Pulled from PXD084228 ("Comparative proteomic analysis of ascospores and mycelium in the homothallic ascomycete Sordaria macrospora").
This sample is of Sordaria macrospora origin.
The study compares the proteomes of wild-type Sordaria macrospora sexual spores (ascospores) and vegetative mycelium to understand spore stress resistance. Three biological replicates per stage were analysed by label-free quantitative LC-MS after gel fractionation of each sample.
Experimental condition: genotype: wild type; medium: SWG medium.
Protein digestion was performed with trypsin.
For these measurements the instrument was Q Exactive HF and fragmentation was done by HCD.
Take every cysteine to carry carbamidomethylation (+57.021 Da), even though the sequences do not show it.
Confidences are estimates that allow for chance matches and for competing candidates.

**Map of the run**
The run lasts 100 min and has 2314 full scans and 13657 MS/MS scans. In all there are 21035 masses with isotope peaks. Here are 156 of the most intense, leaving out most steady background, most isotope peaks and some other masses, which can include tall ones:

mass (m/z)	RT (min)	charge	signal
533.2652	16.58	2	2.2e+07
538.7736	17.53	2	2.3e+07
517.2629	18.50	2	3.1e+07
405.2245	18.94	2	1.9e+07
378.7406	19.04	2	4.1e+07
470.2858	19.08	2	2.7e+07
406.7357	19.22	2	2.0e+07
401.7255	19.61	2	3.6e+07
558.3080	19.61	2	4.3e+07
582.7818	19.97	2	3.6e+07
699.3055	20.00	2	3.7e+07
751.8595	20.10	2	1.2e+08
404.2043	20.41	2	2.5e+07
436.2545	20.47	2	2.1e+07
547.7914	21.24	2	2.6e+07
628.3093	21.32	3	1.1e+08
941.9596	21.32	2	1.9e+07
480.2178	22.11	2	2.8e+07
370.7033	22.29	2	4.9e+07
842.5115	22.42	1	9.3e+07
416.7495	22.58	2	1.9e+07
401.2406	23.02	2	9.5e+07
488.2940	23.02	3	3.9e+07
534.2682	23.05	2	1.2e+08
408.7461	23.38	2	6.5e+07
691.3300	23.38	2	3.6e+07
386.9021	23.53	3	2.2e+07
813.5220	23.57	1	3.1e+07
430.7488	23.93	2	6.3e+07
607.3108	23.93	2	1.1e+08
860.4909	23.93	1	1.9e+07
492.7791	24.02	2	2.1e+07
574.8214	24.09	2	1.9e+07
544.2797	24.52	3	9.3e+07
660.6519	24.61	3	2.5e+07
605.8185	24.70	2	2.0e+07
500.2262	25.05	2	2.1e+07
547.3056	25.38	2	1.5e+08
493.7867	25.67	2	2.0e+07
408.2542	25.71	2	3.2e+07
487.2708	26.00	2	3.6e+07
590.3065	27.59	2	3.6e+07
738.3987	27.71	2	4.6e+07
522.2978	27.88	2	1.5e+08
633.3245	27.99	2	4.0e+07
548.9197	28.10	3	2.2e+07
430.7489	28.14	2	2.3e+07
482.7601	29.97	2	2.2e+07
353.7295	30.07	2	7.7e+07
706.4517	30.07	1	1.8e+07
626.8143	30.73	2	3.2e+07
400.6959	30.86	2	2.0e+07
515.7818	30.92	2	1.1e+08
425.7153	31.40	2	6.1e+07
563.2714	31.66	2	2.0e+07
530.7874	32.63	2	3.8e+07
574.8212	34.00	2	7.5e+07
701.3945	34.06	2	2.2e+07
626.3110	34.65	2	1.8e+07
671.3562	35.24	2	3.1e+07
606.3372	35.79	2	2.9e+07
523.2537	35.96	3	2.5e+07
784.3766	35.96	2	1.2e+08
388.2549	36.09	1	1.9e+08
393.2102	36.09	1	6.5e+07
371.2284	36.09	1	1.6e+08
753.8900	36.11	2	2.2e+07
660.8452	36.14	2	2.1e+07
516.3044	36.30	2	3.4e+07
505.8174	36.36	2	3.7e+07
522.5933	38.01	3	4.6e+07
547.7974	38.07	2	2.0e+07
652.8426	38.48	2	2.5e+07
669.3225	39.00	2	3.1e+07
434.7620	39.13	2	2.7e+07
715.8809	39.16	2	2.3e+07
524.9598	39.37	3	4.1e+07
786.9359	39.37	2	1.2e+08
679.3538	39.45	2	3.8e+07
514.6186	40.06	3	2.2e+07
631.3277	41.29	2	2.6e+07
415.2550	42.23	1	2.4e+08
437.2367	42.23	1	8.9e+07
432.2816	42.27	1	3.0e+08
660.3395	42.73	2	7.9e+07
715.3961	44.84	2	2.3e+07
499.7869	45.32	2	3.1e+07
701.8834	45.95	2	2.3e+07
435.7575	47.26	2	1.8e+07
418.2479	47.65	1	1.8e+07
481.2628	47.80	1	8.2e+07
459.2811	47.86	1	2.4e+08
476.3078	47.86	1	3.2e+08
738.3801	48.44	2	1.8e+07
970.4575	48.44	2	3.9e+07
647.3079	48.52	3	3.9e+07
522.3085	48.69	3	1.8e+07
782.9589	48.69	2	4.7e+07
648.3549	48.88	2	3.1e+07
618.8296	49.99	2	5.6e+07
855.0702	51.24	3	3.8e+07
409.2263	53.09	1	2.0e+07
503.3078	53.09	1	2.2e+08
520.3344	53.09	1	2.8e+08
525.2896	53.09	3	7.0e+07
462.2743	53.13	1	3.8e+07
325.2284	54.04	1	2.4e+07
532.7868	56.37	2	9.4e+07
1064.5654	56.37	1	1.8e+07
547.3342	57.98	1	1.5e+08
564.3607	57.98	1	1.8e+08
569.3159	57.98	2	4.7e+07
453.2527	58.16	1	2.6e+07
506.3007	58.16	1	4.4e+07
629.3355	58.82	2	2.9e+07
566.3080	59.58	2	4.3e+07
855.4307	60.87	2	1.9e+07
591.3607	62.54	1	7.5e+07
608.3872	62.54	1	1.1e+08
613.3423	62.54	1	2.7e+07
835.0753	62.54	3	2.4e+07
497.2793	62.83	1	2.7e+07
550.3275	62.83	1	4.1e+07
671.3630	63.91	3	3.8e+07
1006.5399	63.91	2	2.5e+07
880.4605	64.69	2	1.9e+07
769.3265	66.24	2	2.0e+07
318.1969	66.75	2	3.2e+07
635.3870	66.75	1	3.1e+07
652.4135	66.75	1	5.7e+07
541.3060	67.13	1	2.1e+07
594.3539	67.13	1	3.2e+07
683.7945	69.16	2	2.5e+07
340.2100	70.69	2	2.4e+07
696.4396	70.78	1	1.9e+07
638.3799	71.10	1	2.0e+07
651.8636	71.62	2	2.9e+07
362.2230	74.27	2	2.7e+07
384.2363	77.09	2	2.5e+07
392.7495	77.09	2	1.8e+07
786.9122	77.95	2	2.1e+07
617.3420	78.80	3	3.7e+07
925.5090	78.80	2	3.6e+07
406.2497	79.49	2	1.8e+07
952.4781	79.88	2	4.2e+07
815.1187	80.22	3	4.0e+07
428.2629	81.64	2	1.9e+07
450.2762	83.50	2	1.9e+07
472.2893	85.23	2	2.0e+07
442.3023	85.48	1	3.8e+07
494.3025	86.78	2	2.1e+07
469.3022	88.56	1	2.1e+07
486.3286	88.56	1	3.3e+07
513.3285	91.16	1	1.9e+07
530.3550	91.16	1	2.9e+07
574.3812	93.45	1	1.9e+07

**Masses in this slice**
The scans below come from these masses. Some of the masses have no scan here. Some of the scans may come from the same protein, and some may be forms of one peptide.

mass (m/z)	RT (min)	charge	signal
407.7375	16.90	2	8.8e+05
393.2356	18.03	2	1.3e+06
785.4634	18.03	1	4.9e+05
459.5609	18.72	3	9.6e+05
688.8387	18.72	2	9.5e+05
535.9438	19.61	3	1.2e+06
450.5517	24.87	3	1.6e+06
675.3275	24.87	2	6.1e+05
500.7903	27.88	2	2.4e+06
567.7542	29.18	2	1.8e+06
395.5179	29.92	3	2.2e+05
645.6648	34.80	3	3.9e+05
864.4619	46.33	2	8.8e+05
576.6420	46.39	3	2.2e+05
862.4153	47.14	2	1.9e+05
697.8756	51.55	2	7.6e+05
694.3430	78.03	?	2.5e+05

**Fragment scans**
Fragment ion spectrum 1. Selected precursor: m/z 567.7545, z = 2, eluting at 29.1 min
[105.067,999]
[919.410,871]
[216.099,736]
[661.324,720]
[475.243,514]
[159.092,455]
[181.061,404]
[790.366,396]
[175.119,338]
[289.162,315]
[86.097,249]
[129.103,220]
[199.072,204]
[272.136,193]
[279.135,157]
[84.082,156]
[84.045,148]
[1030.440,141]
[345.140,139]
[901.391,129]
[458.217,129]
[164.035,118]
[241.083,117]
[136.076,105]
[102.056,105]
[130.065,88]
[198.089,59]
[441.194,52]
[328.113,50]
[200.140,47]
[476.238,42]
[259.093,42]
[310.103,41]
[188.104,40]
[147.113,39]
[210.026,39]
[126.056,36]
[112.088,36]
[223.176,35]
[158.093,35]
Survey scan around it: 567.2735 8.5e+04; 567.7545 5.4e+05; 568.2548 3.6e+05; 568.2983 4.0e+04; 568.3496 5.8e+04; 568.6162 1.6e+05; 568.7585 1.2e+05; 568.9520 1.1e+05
Top hit: SQEEWWNR
ID confidence: 0.99
Also possible: none
Protein: UDP-N-acetylglucosamine diphosphorylase (SMACR_12608, A0A8S9A7S6)
Assigned peaks:
imm. E-H2O: 84.045
imm. E: 102.056
imm. R-NH3: 112.088
y1-NH3: 158.093
imm. W: 159.092
y1: 175.119
a2: 188.104
b2-H2O: 198.089
b2-NH3: 199.072
b2: 216.099
internal EE-H2O: 241.083
internal EE: 259.093
y2-NH3: 272.136
y2: 289.162
b3-NH3: 328.113
b3: 345.140
y3-NH3: 458.217
y3: 475.243
y4: 661.324
y5: 790.366
y6-H2O: 901.391
y6: 919.410
y7-NH3: 1030.440

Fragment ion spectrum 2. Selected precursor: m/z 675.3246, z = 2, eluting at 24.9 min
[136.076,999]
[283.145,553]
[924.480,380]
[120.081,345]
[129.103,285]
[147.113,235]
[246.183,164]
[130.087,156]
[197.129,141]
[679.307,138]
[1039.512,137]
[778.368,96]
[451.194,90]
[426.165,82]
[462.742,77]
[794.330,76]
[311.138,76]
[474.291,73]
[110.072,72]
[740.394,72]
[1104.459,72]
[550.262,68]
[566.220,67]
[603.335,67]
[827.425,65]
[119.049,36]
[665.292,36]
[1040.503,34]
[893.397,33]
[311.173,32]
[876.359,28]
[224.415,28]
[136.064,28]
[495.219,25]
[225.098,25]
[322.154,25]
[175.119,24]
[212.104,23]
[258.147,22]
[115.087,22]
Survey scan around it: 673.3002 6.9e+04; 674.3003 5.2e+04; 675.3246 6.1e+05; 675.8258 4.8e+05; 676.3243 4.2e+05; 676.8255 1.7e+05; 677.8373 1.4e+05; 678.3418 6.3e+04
Top hit: YFDPSHEVEVK
ID confidence: 0.99
Also possible: none
Protein: Nuclear segregation protein (SMACR_01685, A0A8S9A1Y0)
Assigned peaks:
imm. H: 110.072
imm. F: 120.081
y1-H2O: 129.103
y1-NH3: 130.087
imm. Y: 136.076
y1: 147.113
internal SH: 225.098
y2: 246.183
a2: 283.145
b2: 311.138
b3: 426.165
internal PSHE: 451.194
y8^2+: 462.742
y4: 474.291
internal HEVE: 495.219
internal PSHEV: 550.262
y5: 603.335
internal PSHEVE: 679.307
y6: 740.394
y7: 827.425
b7: 876.359
y8: 924.480
y9: 1039.512
b9: 1104.459

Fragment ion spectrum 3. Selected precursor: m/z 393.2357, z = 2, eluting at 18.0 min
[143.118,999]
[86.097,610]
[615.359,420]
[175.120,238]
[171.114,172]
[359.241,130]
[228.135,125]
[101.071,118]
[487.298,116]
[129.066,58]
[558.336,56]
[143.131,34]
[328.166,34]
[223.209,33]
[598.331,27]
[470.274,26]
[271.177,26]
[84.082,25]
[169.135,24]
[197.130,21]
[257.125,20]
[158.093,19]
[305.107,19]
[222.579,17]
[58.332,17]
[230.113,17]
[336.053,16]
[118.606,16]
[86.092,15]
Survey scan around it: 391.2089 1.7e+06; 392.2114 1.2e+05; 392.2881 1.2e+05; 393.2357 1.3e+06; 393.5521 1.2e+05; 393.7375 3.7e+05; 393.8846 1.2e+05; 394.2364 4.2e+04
Top hit: GLGAQALR
ID confidence: 0.99
Also possible: none
Protein: Nuclear segregation protein (SMACR_01685, A0A8S9A1Y0)
Assigned peaks:
imm. L/I: 86.097
imm. Q: 101.071
internal GA: 129.066
a2: 143.118
y1-NH3: 158.093
b2: 171.114
y1: 175.120
b3: 228.135
internal GAQ: 257.125
y2-NH3: 271.177
y3: 359.241
y4-NH3: 470.274
y4: 487.298
y5: 558.336
y6-NH3: 598.331
y6: 615.359

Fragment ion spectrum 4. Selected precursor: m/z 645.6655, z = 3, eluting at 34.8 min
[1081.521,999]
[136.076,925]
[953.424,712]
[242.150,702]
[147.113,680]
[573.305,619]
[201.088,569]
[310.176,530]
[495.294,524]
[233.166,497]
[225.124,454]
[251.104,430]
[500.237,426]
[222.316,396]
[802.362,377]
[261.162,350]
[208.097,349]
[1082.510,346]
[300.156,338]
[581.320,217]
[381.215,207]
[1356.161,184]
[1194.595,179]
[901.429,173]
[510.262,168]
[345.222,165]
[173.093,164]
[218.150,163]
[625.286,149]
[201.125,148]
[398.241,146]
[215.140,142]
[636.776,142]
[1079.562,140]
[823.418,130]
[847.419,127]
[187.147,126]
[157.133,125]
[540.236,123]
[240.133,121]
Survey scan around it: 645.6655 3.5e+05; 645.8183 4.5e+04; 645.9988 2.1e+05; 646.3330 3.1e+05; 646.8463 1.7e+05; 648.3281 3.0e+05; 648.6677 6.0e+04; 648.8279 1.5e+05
Top hit: LQAELDAIKAEQDEAYK
ID confidence: 0.99
Also possible: none
Protein: Nuclear segregation protein (SMACR_01685, A0A8S9A1Y0)
Assigned peaks:
imm. Y: 136.076
y1: 147.113
internal AE-CO: 173.093
internal AE: 201.088
b2-NH3: 225.124
b2: 242.150
internal LDA: 300.156
y2: 310.176
y3: 381.215
y4: 510.262
y5: 625.286
y15^2+: 847.419
y8: 953.424
y9: 1081.521
y10: 1194.595

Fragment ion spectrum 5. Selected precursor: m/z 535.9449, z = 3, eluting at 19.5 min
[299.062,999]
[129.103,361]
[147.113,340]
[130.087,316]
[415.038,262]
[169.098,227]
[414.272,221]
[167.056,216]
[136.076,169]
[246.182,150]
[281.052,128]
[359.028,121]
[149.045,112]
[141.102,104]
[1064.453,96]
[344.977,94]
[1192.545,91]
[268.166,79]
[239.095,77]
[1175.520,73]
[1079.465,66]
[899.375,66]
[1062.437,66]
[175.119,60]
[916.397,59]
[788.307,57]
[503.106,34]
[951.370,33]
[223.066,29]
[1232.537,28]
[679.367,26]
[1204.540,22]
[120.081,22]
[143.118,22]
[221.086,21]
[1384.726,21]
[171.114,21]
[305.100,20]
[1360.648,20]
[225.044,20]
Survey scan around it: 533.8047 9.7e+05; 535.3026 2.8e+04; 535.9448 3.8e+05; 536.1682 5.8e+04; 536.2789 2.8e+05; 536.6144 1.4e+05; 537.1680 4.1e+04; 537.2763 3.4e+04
Top hit: KEEREEDYLPAVK
ID confidence: 0.90
Also possible: none
Protein: Nuclear segregation protein (SMACR_01685, A0A8S9A1Y0)
Assigned peaks:
y1-H2O: 129.103
y1-NH3: 130.087
imm. Y: 136.076
y1: 147.113
y2: 246.182
internal PAV: 268.166
y4: 414.272
b7-NH3: 899.375
b7: 916.397
b8-NH3: 1062.437
b8: 1079.465
b9-NH3: 1175.520
b9: 1192.545
b11: 1360.648

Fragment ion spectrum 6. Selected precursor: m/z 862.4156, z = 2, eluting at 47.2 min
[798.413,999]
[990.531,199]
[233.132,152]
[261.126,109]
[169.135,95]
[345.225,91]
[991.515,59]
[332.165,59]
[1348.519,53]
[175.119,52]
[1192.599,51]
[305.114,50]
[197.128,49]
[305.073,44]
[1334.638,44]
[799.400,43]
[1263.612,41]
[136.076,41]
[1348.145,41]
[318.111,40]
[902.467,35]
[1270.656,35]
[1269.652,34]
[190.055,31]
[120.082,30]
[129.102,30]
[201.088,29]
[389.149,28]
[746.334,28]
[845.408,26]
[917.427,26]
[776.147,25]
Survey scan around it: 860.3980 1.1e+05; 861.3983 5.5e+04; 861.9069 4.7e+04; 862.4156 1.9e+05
Top hit: M(ox)LAEASDPAYLEEIR
ID confidence: 0.90
Also possible: none
Protein: Nuclear segregation protein (SMACR_01685, A0A8S9A1Y0)
Assigned peaks:
imm. Y: 136.076
y1: 175.119
b2-CH4SO: 197.128
a2: 233.132
b2: 261.126
b3: 332.165
y8: 990.531
y10: 1192.599
y11: 1263.612

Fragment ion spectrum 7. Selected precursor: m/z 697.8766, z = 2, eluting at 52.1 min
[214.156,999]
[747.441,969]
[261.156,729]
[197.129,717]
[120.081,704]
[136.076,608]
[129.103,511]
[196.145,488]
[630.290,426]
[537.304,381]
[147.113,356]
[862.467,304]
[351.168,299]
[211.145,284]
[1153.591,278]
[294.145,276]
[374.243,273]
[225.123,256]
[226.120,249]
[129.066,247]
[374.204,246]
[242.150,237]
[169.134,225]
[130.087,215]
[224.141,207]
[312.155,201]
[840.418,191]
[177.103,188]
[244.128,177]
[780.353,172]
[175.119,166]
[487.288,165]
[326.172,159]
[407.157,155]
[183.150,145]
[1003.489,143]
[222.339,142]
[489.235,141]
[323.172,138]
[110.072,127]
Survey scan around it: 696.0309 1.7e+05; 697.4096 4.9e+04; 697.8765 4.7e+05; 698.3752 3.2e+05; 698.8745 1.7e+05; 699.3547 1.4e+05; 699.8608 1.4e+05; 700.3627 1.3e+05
Top hit: QLSGFDPLYINK
ID confidence: 0.99
Also possible: none
Protein: UDP-N-acetylglucosamine diphosphorylase (SMACR_12608, A0A8S9A7S6)
Assigned peaks:
imm. F: 120.081
y1-H2O: 129.103
y1-NH3: 130.087
imm. Y: 136.076
y1: 147.113
internal PL-CO: 183.150
internal PL: 211.145
a2: 214.156
b2-H2O: 224.141
b2-NH3: 225.123
b2: 242.150
y2-NH3: 244.128
y2: 261.156
b3-NH3: 312.155
internal DPL: 326.172
y3: 374.243
internal SGFD: 407.157
internal DPLY: 489.235
y4: 537.304
b6-H2O: 630.290
y6: 747.441
y7: 862.467
b9-H2O: 1003.489
y10: 1153.591

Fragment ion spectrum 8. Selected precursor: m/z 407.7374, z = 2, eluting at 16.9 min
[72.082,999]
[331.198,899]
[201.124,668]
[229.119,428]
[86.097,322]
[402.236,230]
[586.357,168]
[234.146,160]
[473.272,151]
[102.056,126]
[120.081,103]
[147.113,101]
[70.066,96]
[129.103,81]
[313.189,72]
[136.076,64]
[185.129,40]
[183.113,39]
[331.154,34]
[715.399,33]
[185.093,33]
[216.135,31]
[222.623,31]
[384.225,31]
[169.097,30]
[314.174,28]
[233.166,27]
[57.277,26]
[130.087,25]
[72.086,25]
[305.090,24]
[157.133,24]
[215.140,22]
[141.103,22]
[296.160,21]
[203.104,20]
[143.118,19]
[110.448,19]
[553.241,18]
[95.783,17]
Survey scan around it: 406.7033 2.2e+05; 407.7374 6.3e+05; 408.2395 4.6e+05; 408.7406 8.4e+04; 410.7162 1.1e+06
Top hit: VELAAPSK
ID confidence: 0.99
Also possible: none
Protein: Nuclear segregation protein (SMACR_01685, A0A8S9A1Y0)
Assigned peaks:
imm. P: 70.066
imm. V: 72.082
imm. L/I: 86.097
imm. E: 102.056
y1-H2O: 129.103
y1-NH3: 130.087
internal AP-CO: 141.103
y1: 147.113
internal LA-CO: 157.133
internal AP: 169.097
internal PS: 185.093
internal LA: 185.129
a2: 201.124
y2-H2O: 216.135
b2: 229.119
y2: 234.146
y3-H2O: 313.189
y3-NH3: 314.174
y3: 331.198
y4-H2O: 384.225
y4: 402.236
y5: 473.272
y6: 586.357
y7: 715.399

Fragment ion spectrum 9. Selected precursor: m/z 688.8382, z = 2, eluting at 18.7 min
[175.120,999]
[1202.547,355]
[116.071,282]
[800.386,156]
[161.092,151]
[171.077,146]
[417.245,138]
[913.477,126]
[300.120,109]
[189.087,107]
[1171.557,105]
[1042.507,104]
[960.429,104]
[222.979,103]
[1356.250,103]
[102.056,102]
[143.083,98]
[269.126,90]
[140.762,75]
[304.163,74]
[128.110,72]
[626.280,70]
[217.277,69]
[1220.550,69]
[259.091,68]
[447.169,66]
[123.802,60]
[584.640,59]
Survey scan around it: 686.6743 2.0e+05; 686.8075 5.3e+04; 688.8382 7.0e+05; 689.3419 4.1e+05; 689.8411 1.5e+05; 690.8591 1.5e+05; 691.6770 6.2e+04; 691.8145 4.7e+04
Top hit: STEELDREIER
ID confidence: 0.99
Also possible: none
Protein: Nuclear segregation protein (SMACR_01685, A0A8S9A1Y0)
Assigned peaks:
imm. E: 102.056
a2: 161.092
b2-H2O: 171.077
y1: 175.120
b2: 189.087
internal EE: 259.091
b3-H2O: 300.120
y2: 304.163
y3: 417.245
b4: 447.169
y6-NH3: 800.386
y7-NH3: 913.477
b8: 960.429
y8-NH3: 1042.507
y9-NH3: 1171.557
b10: 1202.547

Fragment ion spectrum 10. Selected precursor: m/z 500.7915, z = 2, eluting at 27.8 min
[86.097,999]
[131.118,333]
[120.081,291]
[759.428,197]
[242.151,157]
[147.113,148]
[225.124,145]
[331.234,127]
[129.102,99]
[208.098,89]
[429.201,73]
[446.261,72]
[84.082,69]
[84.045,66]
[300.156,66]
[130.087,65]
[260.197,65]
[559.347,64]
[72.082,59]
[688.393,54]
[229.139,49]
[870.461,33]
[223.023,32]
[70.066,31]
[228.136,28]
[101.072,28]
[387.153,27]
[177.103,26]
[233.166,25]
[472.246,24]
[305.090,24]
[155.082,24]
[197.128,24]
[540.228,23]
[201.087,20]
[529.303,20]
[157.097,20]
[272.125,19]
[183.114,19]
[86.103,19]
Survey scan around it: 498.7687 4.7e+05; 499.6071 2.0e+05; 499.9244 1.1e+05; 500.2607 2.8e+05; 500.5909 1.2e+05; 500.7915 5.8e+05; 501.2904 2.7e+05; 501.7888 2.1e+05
Relative to scan 4, the neutral mass is about 934.41 Da lighter. Recurring here: that scan's b2 and y1. Shifted by that mass: scan 4's y10 to 260.197 (y2 here).
Top hit: LQAELDAIK
ID confidence: 0.99
Also possible: none
Protein: Nuclear segregation protein (SMACR_01685, A0A8S9A1Y0)
Assigned peaks:
imm. E-H2O: 84.045
imm. K-NH3: 84.082
imm. L/I: 86.097
imm. Q: 101.072
y1-H2O: 129.102
y1-NH3: 130.087
y1: 147.113
internal AE: 201.087
b2-NH3: 225.124
b2: 242.151
y2: 260.197
internal LDA: 300.156
y3: 331.234
internal AELD: 429.201
y4: 446.261
y5: 559.347
y6: 688.393
y7: 759.428
y8-NH3: 870.461

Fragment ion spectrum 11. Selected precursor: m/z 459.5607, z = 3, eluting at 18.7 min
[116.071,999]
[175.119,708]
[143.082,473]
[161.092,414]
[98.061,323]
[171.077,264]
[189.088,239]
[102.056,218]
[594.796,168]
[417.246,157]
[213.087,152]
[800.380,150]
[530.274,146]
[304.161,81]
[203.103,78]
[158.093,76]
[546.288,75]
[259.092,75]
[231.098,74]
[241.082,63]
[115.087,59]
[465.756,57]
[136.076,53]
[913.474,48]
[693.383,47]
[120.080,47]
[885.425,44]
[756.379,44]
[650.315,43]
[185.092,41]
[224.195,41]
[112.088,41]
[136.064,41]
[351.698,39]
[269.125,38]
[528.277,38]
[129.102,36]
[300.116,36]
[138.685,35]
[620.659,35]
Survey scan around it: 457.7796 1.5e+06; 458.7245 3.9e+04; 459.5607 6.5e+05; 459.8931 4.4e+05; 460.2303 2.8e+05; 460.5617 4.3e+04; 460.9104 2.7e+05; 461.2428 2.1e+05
The same neutral mass as scan 9, at another charge and at about the same time. The peaks in common include that scan's b2, y1, y2 and y3.
Top hit: STEELDREIER
ID confidence: 0.99
Also possible: none
Protein: Nuclear segregation protein (SMACR_01685, A0A8S9A1Y0)
Assigned peaks:
imm. E: 102.056
imm. R-NH3: 112.088
y1-NH3: 158.093
a2: 161.092
b2-H2O: 171.077
y1: 175.119
b2: 189.088
internal TE-CO: 203.103
internal TE-H2O: 213.087
internal TE: 231.098
internal EE-H2O: 241.082
internal EE: 259.092
b3-H2O: 300.116
y2: 304.161
y5^2+: 351.698
y3: 417.246
y7^2+: 465.756
y4-H2O: 528.277
y8^2+: 530.274
y4: 546.288
y9^2+: 594.796
y7-NH3: 913.474

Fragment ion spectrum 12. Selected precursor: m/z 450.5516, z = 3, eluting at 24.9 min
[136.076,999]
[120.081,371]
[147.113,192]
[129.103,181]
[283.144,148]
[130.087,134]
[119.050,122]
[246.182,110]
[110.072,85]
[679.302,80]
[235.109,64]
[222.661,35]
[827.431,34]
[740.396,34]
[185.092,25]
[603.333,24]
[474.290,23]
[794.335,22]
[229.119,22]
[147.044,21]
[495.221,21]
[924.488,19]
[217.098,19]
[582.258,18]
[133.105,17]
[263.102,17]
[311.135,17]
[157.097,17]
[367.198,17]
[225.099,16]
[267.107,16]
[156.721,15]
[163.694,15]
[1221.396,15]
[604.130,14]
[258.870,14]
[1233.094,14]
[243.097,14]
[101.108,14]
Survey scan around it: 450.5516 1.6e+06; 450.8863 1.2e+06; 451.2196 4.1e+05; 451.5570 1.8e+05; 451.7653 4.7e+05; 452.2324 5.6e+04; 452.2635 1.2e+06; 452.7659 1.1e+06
Same neutral mass as scan 2, at another charge and at about the same time. Recurring here: that scan's b2, y1, y2, y4, y5, y6, y7 and y8.
Top hit: YFDPSHEVEVK
ID confidence: 0.99
Also possible: none
Protein: Nuclear segregation protein (SMACR_01685, A0A8S9A1Y0)
Assigned peaks:
imm. K: 101.108
imm. H: 110.072
imm. F: 120.081
y1-H2O: 129.103
y1-NH3: 130.087
imm. Y: 136.076
y1: 147.113
internal PS-CO: 157.097
internal PS: 185.092
internal SH: 225.099
internal EV: 229.119
internal FD-CO: 235.109
y2: 246.182
internal FD: 263.102
internal HE: 267.107
a2: 283.144
b2: 311.135
y4: 474.290
internal HEVE: 495.221
y5: 603.333
internal PSHEVE: 679.302
y6: 740.396
y7: 827.431
y8: 924.488

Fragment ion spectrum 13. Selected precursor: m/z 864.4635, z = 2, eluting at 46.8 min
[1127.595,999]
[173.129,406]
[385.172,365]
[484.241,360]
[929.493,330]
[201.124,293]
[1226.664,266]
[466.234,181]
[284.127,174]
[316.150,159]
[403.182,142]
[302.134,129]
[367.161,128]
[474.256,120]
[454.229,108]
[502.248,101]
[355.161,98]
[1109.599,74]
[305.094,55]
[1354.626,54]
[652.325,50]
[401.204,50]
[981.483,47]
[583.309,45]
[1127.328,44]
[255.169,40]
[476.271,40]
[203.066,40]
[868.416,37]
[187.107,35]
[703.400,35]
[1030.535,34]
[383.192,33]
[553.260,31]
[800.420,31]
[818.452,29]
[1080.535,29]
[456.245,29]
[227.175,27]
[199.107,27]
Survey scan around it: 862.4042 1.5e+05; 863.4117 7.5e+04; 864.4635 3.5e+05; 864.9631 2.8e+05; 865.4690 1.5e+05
Top hit: TVDSVVPTPEQVSELK
ID confidence: 0.99
Also possible: none
Protein: UDP-N-acetylglucosamine diphosphorylase (SMACR_12608, A0A8S9A7S6)
Assigned peaks:
a2: 173.129
internal SV: 187.107
internal PT: 199.107
b2: 201.124
internal DS: 203.066
internal VDS: 302.134
b3: 316.150
internal PEQ: 355.161
b4-H2O: 385.172
internal VDSV: 401.204
b4: 403.182
internal PEQV: 454.229
y8-H2O^2+: 456.245
a5: 474.256
y4: 476.271
b5-H2O: 484.241
b5: 502.248
internal PTPEQ: 553.260
b6-H2O: 583.309
y6: 703.400
y8: 929.493
y9: 1030.535
y10: 1127.595
y11: 1226.664

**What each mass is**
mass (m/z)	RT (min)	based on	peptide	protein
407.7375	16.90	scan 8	VELAAPSK	Nuclear segregation protein (A0A8S9A1Y0)
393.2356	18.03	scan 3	GLGAQALR	Nuclear segregation protein (A0A8S9A1Y0)
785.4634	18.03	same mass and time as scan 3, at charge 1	GLGAQALR	Nuclear segregation protein (A0A8S9A1Y0)
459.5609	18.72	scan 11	STEELDREIER	Nuclear segregation protein (A0A8S9A1Y0)
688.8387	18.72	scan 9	STEELDREIER	Nuclear segregation protein (A0A8S9A1Y0)
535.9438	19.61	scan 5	KEEREEDYLPAVK	Nuclear segregation protein (A0A8S9A1Y0)
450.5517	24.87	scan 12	YFDPSHEVEVK	Nuclear segregation protein (A0A8S9A1Y0)
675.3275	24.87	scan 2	YFDPSHEVEVK	Nuclear segregation protein (A0A8S9A1Y0)
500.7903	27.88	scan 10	LQAELDAIK	Nuclear segregation protein (A0A8S9A1Y0)
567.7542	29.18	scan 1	SQEEWWNR	UDP-N-acetylglucosamine diphosphorylase (A0A8S9A7S6)
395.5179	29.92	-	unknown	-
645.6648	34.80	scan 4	LQAELDAIKAEQDEAYK	Nuclear segregation protein (A0A8S9A1Y0)
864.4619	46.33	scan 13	TVDSVVPTPEQVSELK	UDP-N-acetylglucosamine diphosphorylase (A0A8S9A7S6)
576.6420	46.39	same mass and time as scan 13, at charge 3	TVDSVVPTPEQVSELK	UDP-N-acetylglucosamine diphosphorylase (A0A8S9A7S6)
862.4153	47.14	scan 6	M(ox)LAEASDPAYLEEIR	Nuclear segregation protein (A0A8S9A1Y0)
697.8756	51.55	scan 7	QLSGFDPLYINK	UDP-N-acetylglucosamine diphosphorylase (A0A8S9A7S6)
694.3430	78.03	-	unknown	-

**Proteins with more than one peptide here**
- Scans 1, 7 and 13: 3 peptides of UDP-N-acetylglucosamine diphosphorylase (SMACR_12608, A0A8S9A7S6). These scans cover residues 2-17, 46-57 and 93-100 of its 487 residues.
- Scans 2, 3, 4, 5, 6, 8, 9, 10, 11 and 12: 8 peptides of Nuclear segregation protein (SMACR_01685, A0A8S9A1Y0). These scans cover residues 49-56, 121-131, 202-218, 289-303, 311-321, 329-336 and 351-363 of its 489 residues.